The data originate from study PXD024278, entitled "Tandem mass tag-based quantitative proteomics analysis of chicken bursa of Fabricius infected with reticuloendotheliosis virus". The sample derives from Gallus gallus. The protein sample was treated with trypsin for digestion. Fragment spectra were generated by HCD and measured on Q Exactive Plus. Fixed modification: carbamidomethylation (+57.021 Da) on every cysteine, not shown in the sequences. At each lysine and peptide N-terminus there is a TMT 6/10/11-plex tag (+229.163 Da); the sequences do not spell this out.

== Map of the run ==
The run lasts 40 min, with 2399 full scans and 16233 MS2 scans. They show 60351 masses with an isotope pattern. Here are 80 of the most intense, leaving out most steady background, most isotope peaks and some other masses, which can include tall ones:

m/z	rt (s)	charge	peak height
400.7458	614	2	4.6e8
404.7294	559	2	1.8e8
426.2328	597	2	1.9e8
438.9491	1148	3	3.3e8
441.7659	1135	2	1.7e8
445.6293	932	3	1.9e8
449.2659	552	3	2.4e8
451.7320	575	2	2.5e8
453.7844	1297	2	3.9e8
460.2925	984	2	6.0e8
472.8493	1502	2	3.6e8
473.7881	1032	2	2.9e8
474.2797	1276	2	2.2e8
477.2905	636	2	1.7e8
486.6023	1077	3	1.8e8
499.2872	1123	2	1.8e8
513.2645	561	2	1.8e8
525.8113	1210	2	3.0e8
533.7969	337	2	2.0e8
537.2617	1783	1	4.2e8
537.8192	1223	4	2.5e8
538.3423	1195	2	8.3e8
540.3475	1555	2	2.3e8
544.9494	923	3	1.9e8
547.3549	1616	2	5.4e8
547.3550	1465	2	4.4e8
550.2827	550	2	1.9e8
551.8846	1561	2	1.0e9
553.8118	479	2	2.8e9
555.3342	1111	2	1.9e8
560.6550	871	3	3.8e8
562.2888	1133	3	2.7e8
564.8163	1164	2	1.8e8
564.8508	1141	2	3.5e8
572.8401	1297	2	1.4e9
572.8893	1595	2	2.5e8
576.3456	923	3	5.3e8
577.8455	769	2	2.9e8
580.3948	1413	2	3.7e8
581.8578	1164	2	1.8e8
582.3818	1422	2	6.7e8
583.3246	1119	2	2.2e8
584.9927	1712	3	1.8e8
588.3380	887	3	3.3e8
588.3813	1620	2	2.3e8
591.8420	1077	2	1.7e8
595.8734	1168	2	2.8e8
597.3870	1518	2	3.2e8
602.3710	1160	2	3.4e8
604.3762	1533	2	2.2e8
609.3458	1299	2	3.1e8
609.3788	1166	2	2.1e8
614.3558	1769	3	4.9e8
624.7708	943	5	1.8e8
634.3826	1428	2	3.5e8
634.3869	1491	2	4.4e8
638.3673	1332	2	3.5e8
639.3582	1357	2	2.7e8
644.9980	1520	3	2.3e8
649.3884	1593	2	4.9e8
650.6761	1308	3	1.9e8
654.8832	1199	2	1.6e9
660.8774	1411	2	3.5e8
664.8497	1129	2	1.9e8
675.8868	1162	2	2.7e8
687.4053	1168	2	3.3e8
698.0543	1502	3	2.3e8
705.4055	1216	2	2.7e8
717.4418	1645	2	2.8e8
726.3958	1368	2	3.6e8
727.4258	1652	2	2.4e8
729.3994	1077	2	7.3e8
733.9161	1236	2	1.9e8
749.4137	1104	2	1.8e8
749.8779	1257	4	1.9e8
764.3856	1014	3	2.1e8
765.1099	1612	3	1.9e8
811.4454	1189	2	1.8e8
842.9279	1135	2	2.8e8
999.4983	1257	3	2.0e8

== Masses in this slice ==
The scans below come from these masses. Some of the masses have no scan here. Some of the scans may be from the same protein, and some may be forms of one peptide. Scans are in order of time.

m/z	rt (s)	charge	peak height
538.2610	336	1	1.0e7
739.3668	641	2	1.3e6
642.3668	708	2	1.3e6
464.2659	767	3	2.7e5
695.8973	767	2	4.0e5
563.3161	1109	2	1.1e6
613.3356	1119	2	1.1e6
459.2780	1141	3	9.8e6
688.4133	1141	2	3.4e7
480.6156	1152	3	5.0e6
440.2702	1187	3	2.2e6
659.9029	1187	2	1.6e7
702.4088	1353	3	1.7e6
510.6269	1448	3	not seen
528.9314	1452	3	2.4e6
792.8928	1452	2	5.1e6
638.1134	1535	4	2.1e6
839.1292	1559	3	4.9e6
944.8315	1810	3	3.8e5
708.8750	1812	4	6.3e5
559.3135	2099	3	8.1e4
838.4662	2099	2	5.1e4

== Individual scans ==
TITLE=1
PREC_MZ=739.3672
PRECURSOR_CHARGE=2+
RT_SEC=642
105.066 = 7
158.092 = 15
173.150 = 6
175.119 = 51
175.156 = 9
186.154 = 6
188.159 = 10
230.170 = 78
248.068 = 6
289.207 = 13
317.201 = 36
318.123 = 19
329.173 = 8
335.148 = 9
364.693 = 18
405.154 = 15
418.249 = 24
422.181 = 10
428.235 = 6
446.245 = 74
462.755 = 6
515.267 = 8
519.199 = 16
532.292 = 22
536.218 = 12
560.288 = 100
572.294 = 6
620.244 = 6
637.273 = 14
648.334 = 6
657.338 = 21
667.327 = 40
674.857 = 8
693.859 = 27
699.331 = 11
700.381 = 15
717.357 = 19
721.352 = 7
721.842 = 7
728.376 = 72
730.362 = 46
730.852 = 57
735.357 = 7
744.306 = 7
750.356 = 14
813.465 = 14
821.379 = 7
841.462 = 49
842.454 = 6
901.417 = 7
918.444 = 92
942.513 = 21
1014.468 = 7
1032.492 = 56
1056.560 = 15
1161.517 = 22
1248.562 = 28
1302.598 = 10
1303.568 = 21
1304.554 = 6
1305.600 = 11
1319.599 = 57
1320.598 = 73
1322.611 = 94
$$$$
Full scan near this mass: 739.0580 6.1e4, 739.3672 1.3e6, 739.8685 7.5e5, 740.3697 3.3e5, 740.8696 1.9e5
Best candidate: SENPALTNSCR
Certainty: almost certain
Annotated peaks: 158.092 (y1-NH3), 175.119 (y1), 230.170 (cleaved tag), 248.068 (int. SC), 289.207 (a1), 317.201 (b1), 318.123 (y2-NH3), 335.148 (y2), 405.154 (y3-NH3), 418.249 (a2), 422.181 (y3), 428.235 (b2-H2O), 446.245 (b2), 519.199 (y4-NH3), 532.292 (a3), 536.218 (y4), 560.288 (b3), 620.244 (y5-NH3), 637.273 (y5), 657.338 (b4), 700.381 (a5), 728.376 (b5), 730.362 (prec-H2O++), 730.852 (prec-NH3++), 750.356 (y6), 813.465 (a6), 841.462 (b6), 901.417 (y8-NH3), 918.444 (y8), 942.513 (b7), 1014.468 (y9-H2O), 1032.492 (y9), 1056.560 (b8), 1161.517 (y10)

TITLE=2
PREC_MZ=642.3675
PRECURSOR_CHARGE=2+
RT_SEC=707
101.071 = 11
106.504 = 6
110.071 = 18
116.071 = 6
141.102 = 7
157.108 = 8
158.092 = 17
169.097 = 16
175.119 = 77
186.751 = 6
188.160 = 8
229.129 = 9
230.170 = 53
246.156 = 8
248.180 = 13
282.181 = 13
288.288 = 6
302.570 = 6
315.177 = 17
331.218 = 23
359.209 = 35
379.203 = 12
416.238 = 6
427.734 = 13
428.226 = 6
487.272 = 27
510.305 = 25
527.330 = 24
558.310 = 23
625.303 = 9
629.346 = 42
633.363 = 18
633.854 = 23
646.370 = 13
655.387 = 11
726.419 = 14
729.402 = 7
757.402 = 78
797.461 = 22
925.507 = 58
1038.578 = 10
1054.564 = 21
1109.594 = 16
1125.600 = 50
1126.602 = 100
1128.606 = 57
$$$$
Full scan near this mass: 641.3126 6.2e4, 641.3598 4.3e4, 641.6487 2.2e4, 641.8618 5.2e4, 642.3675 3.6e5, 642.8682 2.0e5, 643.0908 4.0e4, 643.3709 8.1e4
Best candidate: EQAAQPALAR
Certainty: almost certain
Annotated peaks: 101.071 (imm(Q)), 141.102 (int. PA-CO), 157.108 (y1-H2O), 158.092 (y1-NH3), 169.097 (int. PA), 175.119 (y1), 229.129 (y2-NH3), 230.170 (cleaved tag), 246.156 (y2), 282.181 (int. PAL), 331.218 (a1), 359.209 (b1), 487.272 (b2), 510.305 (y5-NH3), 527.330 (y5), 558.310 (b3), 629.346 (b4), 633.363 (prec-H2O++), 633.854 (prec-NH3++), 655.387 (y6), 726.419 (y7), 757.402 (b5), 797.461 (y8), 925.507 (b7), 1038.578 (b8)

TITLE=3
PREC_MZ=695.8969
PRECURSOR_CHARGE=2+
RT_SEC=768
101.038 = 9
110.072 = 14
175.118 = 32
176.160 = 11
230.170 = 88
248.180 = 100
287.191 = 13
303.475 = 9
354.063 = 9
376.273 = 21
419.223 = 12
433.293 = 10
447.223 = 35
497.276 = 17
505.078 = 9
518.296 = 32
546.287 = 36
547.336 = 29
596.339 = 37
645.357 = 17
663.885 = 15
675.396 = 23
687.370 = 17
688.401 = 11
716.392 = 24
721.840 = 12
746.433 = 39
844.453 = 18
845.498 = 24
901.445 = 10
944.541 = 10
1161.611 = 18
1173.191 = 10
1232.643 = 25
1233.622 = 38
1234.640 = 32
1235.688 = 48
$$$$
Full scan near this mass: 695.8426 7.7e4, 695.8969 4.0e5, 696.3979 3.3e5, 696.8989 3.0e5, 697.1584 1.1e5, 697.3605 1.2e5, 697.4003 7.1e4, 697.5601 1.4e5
Best candidate: GCVVAQGGGK
Certainty: almost certain
Annotated peaks: 230.170 (cleaved tag), 287.191 (b1), 376.273 (y1), 419.223 (a2), 433.293 (y2), 447.223 (b2), 518.296 (a3), 546.287 (b3), 547.336 (y4), 645.357 (b4), 675.396 (y5), 687.370 (prec-NH3++), 688.401 (a5), 716.392 (b5), 746.433 (y6), 844.453 (b6), 845.498 (y7)

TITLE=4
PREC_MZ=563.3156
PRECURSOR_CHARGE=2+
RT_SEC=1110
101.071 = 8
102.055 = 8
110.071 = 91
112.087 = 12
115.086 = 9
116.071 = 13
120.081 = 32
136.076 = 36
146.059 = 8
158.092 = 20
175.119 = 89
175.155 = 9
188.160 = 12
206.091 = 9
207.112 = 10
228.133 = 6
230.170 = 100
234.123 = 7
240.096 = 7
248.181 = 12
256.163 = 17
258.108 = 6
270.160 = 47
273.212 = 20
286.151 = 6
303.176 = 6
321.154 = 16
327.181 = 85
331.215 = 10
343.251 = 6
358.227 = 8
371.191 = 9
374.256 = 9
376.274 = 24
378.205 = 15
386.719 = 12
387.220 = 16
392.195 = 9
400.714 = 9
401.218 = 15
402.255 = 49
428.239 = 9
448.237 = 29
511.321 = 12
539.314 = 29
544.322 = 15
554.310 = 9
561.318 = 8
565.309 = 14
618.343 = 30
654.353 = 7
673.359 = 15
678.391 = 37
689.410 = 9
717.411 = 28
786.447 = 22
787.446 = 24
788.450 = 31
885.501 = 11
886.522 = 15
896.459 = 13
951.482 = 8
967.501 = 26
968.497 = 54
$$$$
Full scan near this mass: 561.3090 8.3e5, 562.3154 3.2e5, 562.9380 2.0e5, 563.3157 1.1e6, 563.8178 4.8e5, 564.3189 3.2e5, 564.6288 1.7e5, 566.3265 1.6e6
Best candidate: W(diox)LGVAYR
Certainty: highly likely
Annotated peaks: 112.087 (imm(R-NH3)), 136.076 (imm(Y)), 158.092 (y1-NH3), 175.119 (y1), 228.133 (int. GVA), 230.170 (cleaved tag), 321.154 (y2-NH3), 392.195 (y3-NH3), 448.237 (b1), 554.310 (prec-H2O++), 561.318 (b2), 565.309 (y5), 618.343 (b3), 678.391 (y6), 717.411 (b4), 788.450 (b5)

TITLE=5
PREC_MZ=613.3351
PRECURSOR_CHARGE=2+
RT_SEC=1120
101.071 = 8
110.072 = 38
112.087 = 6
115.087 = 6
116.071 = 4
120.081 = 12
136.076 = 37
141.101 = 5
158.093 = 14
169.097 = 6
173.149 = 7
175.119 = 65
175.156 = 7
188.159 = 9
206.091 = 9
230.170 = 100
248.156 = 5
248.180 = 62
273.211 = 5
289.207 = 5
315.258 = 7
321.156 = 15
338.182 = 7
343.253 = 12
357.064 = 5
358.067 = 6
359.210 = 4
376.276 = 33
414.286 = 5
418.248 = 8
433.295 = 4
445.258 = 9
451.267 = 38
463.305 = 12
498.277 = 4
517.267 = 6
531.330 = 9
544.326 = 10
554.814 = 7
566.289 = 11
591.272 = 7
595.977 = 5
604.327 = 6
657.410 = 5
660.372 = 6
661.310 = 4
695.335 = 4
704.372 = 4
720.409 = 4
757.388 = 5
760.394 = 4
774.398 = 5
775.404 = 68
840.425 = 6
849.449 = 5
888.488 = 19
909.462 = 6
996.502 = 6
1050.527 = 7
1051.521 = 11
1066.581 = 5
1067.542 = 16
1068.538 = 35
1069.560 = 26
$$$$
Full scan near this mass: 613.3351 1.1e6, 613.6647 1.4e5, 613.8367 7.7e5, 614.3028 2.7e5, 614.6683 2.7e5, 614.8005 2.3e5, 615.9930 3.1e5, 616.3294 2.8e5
Best candidate: STIEDIYR
Certainty: almost certain
Annotated peaks: 112.087 (imm(R-NH3)), 136.076 (imm(Y)), 158.093 (y1-NH3), 175.119 (y1), 230.170 (cleaved tag), 289.207 (a1), 321.156 (y2-NH3), 338.182 (y2), 418.248 (b2), 451.267 (y3), 531.330 (b3), 566.289 (y4), 604.327 (prec-H2O++), 660.372 (b4), 695.335 (y5), 757.388 (b5-H2O), 775.404 (b5), 888.488 (b6), 909.462 (y7)

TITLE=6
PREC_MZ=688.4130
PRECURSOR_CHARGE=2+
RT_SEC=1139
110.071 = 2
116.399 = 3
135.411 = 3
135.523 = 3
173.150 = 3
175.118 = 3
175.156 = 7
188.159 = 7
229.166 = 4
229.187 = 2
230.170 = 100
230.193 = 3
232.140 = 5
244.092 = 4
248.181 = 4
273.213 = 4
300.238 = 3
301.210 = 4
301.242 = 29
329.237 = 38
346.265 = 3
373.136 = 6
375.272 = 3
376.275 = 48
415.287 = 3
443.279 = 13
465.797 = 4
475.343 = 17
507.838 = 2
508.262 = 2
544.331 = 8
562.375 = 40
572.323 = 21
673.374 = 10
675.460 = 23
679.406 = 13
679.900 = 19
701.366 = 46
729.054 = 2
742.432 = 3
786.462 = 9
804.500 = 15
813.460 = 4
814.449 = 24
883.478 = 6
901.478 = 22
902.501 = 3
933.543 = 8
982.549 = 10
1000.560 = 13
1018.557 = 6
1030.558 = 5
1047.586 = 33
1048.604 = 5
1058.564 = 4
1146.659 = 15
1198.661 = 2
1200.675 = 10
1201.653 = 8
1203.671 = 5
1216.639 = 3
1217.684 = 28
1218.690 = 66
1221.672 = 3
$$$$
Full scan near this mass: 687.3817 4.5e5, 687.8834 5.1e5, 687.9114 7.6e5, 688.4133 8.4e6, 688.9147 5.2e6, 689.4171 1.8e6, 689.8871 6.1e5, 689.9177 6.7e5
Best candidate: VNEEISVK
Certainty: almost certain
Annotated peaks: 230.170 (cleaved tag), 244.092 (int. NE), 301.242 (a1), 329.237 (b1), 373.136 (int. NEE), 376.275 (y1), 415.287 (a2), 443.279 (b2), 475.343 (y2), 544.331 (a3), 562.375 (y3), 572.323 (b3), 673.374 (a4), 675.460 (y4), 679.406 (prec-H2O++), 679.900 (prec-NH3++), 701.366 (b4), 804.500 (y5), 814.449 (b5), 883.478 (b6-H2O), 901.478 (b6), 933.543 (y6), 1030.558 (y7-NH3), 1047.586 (y7)

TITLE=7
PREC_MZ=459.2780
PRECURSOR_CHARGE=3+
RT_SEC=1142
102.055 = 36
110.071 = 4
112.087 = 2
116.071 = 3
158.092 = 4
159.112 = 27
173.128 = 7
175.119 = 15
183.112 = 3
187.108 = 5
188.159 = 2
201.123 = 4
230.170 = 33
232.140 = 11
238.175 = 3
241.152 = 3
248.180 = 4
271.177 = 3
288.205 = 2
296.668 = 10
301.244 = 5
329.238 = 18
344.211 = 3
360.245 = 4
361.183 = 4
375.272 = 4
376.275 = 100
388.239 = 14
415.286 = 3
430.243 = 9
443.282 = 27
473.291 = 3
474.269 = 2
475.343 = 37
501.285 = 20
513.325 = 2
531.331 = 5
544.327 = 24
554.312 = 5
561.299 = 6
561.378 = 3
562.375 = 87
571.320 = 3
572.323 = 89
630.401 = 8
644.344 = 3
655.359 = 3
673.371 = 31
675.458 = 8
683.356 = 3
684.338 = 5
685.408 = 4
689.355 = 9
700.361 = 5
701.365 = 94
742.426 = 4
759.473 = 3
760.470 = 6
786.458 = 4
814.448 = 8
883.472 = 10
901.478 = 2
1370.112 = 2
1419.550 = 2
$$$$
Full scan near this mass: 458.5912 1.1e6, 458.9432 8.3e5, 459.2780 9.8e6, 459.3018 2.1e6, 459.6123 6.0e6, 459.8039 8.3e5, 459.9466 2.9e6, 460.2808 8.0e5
Same neutral mass as scan 6, at another charge and at about the same time. Recurring here: that scan's b3, b4, b5, b6, y1, y2, y3 and y4.
Best candidate: VNEEISVK
Certainty: almost certain
Annotated peaks: 102.055 (imm(E)), 159.112 (int. SV-CO), 173.128 (int. IS-CO), 183.112 (int. IS-H2O), 187.108 (int. SV), 201.123 (int. IS), 230.170 (cleaved tag), 238.175 (y2++), 301.244 (a1), 329.238 (b1), 376.275 (y1), 415.286 (a2), 443.282 (b2), 475.343 (y2), 544.327 (a3), 554.312 (b3-H2O), 562.375 (y3), 572.323 (b3), 673.371 (a4), 675.458 (y4), 683.356 (b4-H2O), 684.338 (b4-NH3), 701.365 (b4), 786.458 (a5), 814.448 (b5), 883.472 (b6-H2O), 901.478 (b6)

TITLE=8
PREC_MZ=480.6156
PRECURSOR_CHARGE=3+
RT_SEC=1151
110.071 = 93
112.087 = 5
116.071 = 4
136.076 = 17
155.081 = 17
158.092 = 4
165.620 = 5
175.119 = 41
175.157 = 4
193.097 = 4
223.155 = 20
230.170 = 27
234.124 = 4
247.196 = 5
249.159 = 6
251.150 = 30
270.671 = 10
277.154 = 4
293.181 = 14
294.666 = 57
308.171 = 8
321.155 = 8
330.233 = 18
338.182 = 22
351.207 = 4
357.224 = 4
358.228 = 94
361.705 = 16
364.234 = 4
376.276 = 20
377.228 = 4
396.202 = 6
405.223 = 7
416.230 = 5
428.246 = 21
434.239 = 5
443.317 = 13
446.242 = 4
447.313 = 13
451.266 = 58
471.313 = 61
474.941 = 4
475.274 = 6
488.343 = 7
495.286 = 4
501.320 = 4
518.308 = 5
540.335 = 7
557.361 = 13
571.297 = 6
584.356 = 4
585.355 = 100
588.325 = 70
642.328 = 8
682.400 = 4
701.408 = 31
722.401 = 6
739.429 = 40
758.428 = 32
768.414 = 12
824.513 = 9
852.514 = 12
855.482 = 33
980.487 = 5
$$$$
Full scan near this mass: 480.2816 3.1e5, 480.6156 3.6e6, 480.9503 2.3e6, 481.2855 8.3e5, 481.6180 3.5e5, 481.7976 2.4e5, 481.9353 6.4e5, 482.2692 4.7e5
Best candidate: QLNPGLHLYR
Certainty: almost certain
Annotated peaks: 110.071 (imm(H)), 112.087 (imm(R-NH3)), 136.076 (imm(Y)), 155.081 (int. PG), 158.092 (y1-NH3), 175.119 (y1), 223.155 (int. LH-CO), 230.170 (cleaved tag), 249.159 (int. LY-CO), 251.150 (int. LH), 277.154 (int. LY), 294.666 (y4++), 308.171 (int. GLH), 321.155 (y2-NH3), 330.233 (a1), 338.182 (y2), 351.207 (y5++), 358.228 (b1), 364.234 (int. LHL), 405.223 (int. PGLH), 428.246 (y7++), 434.239 (y3-NH3), 443.317 (a2), 451.266 (y3), 471.313 (b2), 474.941 (prec-NH3+++), 475.274 (prec-NH3+++ iso1), 495.286 (b7++), 518.308 (int. PGLHL), 557.361 (a3), 571.297 (y4-NH3), 585.355 (b3), 588.325 (y4), 701.408 (y5), 722.401 (b5-NH3), 739.429 (b5), 758.428 (y6), 824.513 (a6), 852.514 (b6), 855.482 (y7)

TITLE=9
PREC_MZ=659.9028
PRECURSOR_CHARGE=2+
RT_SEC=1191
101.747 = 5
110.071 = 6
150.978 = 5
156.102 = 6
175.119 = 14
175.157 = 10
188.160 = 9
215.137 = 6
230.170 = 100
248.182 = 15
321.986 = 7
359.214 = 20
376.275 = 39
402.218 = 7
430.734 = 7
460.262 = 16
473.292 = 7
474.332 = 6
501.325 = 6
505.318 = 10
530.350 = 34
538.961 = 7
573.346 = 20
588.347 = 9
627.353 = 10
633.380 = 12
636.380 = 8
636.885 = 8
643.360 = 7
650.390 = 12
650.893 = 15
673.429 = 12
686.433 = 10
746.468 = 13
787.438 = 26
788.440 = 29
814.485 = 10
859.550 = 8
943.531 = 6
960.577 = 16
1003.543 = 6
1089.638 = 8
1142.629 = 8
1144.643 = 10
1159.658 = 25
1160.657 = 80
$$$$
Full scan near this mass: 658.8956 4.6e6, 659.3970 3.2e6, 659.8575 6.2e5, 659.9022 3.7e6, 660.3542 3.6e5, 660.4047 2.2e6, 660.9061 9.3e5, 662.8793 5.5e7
Best candidate: ETLLQEK
Certainty: almost certain
Annotated peaks: 230.170 (cleaved tag), 359.214 (b1), 376.275 (y1), 460.262 (b2), 505.318 (y2), 573.346 (b3), 633.380 (y3), 650.893 (prec-H2O++), 686.433 (b4), 746.468 (y4), 814.485 (b5), 859.550 (y5), 943.531 (b6)

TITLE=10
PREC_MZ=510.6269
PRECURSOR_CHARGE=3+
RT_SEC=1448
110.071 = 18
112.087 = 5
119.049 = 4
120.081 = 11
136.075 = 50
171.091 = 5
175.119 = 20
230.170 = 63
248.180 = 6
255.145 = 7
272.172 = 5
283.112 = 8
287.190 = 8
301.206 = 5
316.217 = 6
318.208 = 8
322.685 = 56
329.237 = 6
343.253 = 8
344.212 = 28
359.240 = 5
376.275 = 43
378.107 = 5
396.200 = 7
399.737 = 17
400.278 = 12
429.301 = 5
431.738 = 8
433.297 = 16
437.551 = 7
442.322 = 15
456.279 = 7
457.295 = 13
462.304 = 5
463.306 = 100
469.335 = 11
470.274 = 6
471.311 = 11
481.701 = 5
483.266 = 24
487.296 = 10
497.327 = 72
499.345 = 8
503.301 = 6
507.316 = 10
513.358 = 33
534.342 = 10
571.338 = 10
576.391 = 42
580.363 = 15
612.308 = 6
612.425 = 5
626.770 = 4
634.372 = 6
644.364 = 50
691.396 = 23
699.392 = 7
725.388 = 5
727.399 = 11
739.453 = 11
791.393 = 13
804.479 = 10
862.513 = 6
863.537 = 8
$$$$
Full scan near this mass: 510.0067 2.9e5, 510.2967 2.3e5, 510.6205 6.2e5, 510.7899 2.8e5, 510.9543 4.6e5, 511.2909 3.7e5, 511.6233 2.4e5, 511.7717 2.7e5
Best candidate: AVAYGLIEPNPR with an M+1 precursor
Certainty: almost certain
Annotated peaks: 112.087 (imm(R-NH3)), 136.075 (imm(Y)), 175.119 (y1), 230.170 (cleaved tag), 255.145 (y2-NH3), 272.172 (y2), 301.206 (b1), 400.278 (b2), 471.311 (b3), 483.266 (y4), 612.308 (y5), 634.372 (b4), 691.396 (b5), 725.388 (y6), 804.479 (b6)

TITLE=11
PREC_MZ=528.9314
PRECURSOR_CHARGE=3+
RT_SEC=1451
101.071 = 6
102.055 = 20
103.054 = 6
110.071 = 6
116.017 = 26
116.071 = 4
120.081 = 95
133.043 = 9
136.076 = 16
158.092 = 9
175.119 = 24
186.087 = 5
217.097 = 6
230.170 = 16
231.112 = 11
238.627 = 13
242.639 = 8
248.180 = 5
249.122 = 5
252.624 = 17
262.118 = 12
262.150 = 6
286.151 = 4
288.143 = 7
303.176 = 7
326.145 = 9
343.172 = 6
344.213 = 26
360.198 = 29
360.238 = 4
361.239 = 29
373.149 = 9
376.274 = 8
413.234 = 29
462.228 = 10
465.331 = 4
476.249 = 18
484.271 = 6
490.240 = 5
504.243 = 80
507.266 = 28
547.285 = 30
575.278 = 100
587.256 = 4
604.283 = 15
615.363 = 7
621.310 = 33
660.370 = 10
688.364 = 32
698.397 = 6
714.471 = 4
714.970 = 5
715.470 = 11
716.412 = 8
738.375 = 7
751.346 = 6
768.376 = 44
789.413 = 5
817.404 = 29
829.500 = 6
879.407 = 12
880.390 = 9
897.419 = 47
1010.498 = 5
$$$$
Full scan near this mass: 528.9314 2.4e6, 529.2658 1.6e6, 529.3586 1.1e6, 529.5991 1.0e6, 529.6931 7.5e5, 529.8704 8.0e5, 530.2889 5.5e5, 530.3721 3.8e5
Best candidate: NCAIEFNFGQR
Certainty: almost certain
Annotated peaks: 101.071 (imm(Q)), 102.055 (imm(E)), 120.081 (imm(F)), 133.043 (imm(C(cam))), 158.092 (y1-NH3), 175.119 (y1), 186.087 (int. GQ), 230.170 (cleaved tag), 262.118 (int. FN), 286.151 (y2-NH3), 303.176 (y2), 343.172 (y3-NH3), 344.213 (b1), 360.198 (y3), 476.249 (a2), 490.240 (y4-NH3), 504.243 (b2), 507.266 (y4), 547.285 (a3), 575.278 (b3), 604.283 (y5-NH3), 621.310 (y5), 660.370 (a4), 688.364 (b4), 751.346 (y6-NH3), 768.376 (y6), 789.413 (a5), 817.404 (b5), 879.407 (y7-H2O), 880.390 (y7-NH3), 897.419 (y7), 1010.498 (y8)

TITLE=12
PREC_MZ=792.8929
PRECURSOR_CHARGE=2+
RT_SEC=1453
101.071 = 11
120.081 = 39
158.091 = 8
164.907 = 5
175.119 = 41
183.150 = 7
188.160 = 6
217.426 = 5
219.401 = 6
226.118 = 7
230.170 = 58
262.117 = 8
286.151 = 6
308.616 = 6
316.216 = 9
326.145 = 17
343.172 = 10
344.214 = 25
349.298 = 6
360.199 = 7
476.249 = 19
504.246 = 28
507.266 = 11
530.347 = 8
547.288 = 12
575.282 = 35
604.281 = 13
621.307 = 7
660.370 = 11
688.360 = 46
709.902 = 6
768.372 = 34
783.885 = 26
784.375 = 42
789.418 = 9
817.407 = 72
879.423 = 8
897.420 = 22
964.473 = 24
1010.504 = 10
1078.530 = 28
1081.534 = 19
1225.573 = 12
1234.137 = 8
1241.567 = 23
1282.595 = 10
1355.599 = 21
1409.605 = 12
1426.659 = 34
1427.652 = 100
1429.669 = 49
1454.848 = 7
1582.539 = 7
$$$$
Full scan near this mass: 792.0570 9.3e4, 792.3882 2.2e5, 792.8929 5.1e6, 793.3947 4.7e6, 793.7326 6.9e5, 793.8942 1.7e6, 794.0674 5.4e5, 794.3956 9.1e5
The same neutral mass as scan 11, in a different charge state and at about the same time. Shared peaks include that scan's b5, y1, y3, y4, y5, y6, y7 and y8.
Best candidate: NCAIEFNFGQR
Certainty: almost certain
Annotated peaks: 101.071 (imm(Q)), 120.081 (imm(F)), 158.091 (y1-NH3), 175.119 (y1), 230.170 (cleaved tag), 262.117 (int. FN), 286.151 (y2-NH3), 316.216 (a1), 343.172 (y3-NH3), 344.214 (b1), 360.199 (y3), 476.249 (a2), 504.246 (b2), 507.266 (y4), 547.288 (a3), 575.282 (b3), 604.281 (y5-NH3), 621.307 (y5), 660.370 (a4), 688.360 (b4), 768.372 (y6), 783.885 (prec-H2O++), 784.375 (prec-NH3++), 817.407 (b5), 879.423 (y7-H2O), 897.420 (y7), 964.473 (b6), 1010.504 (y8), 1078.530 (b7), 1081.534 (y9), 1225.573 (b8), 1241.567 (y10), 1282.595 (b9)

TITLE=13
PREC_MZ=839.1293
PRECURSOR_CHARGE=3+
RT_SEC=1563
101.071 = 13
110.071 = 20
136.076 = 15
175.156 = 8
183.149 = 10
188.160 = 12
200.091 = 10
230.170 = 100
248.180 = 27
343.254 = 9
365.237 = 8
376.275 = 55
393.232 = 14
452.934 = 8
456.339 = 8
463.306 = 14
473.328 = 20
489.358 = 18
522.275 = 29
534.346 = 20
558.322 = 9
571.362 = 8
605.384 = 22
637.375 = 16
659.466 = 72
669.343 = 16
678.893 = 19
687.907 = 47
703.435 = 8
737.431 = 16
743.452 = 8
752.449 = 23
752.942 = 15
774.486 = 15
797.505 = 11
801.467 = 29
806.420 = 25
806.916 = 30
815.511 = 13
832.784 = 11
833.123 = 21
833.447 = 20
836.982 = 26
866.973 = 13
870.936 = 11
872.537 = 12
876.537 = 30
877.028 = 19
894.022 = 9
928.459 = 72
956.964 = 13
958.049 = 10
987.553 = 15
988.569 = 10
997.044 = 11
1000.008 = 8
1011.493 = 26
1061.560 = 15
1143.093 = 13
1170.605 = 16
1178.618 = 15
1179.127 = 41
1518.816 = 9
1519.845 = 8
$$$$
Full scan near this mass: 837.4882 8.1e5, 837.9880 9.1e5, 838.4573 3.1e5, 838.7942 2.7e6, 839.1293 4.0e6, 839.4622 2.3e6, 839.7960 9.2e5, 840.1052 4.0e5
Best candidate: YEFLNDENKEN(deam)GIIK with an M+1 precursor
Certainty: highly likely
Annotated peaks: 136.076 (imm(Y)), 230.170 (cleaved tag), 365.237 (a1), 376.275 (y1), 393.232 (b1), 489.358 (y2), 522.275 (b2), 659.466 (y4), 669.343 (b3), 752.449 (y9++), 774.486 (y5), 806.420 (b9++), 806.916 (b9++ iso1), 832.784 (prec-H2O+++), 833.123 (prec-NH3+++), 866.973 (y11++), 870.936 (b10++), 928.459 (b11++), 956.964 (b12++), 997.044 (y13++), 1011.493 (b6), 1061.560 (y14++)

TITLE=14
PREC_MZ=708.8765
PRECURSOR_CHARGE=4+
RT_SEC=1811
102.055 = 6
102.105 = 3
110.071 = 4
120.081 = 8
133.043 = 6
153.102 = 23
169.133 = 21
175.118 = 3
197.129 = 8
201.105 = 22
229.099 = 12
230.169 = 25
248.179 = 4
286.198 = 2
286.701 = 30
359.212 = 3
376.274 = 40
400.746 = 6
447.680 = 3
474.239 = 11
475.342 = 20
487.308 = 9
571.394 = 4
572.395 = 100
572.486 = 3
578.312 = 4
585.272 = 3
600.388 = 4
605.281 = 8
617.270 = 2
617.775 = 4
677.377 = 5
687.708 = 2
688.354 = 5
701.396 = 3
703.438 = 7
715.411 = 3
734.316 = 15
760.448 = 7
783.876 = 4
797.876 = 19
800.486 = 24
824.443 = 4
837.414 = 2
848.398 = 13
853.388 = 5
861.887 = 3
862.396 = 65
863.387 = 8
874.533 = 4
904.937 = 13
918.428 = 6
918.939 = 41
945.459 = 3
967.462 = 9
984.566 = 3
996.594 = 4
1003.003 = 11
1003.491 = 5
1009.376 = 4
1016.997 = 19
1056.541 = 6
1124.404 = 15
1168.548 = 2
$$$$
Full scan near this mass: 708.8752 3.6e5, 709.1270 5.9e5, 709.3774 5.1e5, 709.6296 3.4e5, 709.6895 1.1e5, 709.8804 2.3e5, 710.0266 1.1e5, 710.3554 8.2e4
Best candidate: EDMECDDLKELPVPMPVK
Certainty: almost certain
Annotated peaks: 102.055 (imm(E)), 133.043 (imm(C(cam))), 169.133 (int. PV-CO), 197.129 (int. PV), 201.105 (int. PM-CO), 229.099 (int. PM), 230.169 (cleaved tag), 286.701 (y3++), 359.212 (b1), 376.274 (y1), 400.746 (y5++), 474.239 (b2), 475.342 (y2), 487.308 (int. KE), 572.395 (y3), 600.388 (int. LKE), 605.281 (b3), 701.396 (int. DDLK), 703.438 (y4), 715.411 (int. DLKE), 734.316 (b4), 797.876 (b9++), 800.486 (y5), 853.388 (b10-H2O++), 862.396 (b10++), 918.939 (b11++), 967.462 (b12++), 1009.376 (b6), 1016.997 (b13++), 1124.404 (b7)

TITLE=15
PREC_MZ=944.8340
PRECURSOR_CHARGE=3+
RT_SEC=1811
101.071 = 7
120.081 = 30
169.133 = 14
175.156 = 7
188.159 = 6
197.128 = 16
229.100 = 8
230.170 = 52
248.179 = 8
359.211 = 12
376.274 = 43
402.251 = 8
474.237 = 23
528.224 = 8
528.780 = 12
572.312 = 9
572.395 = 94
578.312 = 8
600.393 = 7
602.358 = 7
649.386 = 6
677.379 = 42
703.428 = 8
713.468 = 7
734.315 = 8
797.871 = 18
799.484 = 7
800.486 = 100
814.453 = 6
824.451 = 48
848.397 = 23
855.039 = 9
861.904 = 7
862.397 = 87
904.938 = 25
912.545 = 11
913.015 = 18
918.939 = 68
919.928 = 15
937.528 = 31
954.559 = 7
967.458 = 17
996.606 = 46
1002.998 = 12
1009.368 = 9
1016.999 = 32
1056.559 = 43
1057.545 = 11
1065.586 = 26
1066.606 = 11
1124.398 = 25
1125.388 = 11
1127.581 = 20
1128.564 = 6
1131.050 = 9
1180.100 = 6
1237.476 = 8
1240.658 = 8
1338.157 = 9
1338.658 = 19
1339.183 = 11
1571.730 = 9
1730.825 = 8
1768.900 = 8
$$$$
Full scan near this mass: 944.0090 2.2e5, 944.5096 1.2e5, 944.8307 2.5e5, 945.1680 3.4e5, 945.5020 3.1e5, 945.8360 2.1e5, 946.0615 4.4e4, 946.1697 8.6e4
Same neutral mass as scan 14, in a different charge state and at about the same time. Recurring here: that scan's b10++, b11++, b12++, b13++, y1, y3, y4 and y5.
Best candidate: EDMECDDLKELPVPMPVK
Certainty: almost certain
Annotated peaks: 169.133 (int. PV-CO), 197.128 (int. PV), 229.100 (int. PM), 230.170 (cleaved tag), 359.211 (b1), 376.274 (y1), 474.237 (b2), 572.395 (y3), 703.428 (y4), 713.468 (int. LKEL), 734.315 (b4), 797.871 (b9++), 800.486 (y5), 855.039 (y11++), 862.397 (b10++), 912.545 (y12++), 918.939 (b11++), 967.458 (b12++), 996.606 (y7), 1009.368 (b6), 1016.999 (b13++), 1124.398 (b7), 1131.050 (b15++), 1180.100 (y16++), 1237.476 (b8)

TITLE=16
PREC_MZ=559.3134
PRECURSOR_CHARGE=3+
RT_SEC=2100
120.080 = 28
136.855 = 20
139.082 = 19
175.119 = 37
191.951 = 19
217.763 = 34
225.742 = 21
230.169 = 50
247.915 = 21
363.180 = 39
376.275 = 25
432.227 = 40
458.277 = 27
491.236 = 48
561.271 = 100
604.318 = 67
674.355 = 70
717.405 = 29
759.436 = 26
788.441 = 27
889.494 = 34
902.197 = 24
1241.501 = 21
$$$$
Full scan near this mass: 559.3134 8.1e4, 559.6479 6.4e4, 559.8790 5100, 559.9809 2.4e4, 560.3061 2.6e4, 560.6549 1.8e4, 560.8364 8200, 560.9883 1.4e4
Best candidate: SN(deam)EILTAIIQGMR
Certainty: almost certain
Annotated peaks: 175.119 (y1), 230.169 (cleaved tag), 363.180 (y3), 432.227 (b2), 491.236 (y4), 561.271 (b3), 604.318 (y5), 674.355 (b4), 717.405 (y6), 788.441 (y7), 889.494 (y8)

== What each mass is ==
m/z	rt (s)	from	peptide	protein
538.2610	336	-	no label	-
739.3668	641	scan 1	SENPALTNSCR	UNC45A
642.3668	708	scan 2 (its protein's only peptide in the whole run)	EQAAQPALAR	SH3D19 (rests on one peptide)
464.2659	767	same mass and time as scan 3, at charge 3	GCVVAQGGGK	UNC45A
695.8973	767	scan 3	GCVVAQGGGK	UNC45A
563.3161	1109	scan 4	W(diox)LGVAYR	HNRNPUL1
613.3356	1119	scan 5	STIEDIYR	ST14
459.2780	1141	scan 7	VNEEISVK	HNRNPUL1
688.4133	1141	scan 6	VNEEISVK	HNRNPUL1
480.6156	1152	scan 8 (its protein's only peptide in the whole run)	QLNPGLHLYR	ACAP2 (rests on one peptide)
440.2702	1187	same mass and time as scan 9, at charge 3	ETLLQEK	BAZ1A
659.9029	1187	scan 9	ETLLQEK	BAZ1A
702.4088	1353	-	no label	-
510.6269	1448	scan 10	AVAYGLIEPNPR with an M+1 precursor	UNC45A
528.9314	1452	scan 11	NCAIEFNFGQR	HNRNPUL1
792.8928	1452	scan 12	NCAIEFNFGQR	HNRNPUL1
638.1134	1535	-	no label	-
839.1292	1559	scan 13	YEFLNDENKEN(deam)GIIK with an M+1 precursor	BAZ1A
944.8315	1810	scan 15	EDMECDDLKELPVPMPVK	BAZ1A
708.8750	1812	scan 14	EDMECDDLKELPVPMPVK	BAZ1A
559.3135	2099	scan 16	SN(deam)EILTAIIQGMR	KPNB1
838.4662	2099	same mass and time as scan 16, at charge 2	SN(deam)EILTAIIQGMR	KPNB1

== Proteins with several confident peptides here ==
- Scans 1, 3 and 10: 3 peptides of Protein unc-45 homolog A (UNC45A, A0A1D5P9T4). These scans cover residues 640-650, 668-677 and 918-929 of its 931 residues.
- Scans 4, 6, 7, 11 and 12: 3 peptides of Heterogeneous nuclear ribonucleoprotein U like 1 (HNRNPUL1, A0A8V0Y631). These scans cover residues 358-365, 446-452 and 471-481 of its 821 residues.
- Scans 9, 13, 14 and 15: 3 peptides of Bromodomain adjacent to zinc finger domain protein 1A (BAZ1A, A0A8V0XR86). These scans cover residues 401-418, 923-929 and 1019-1033 of its 1563 residues.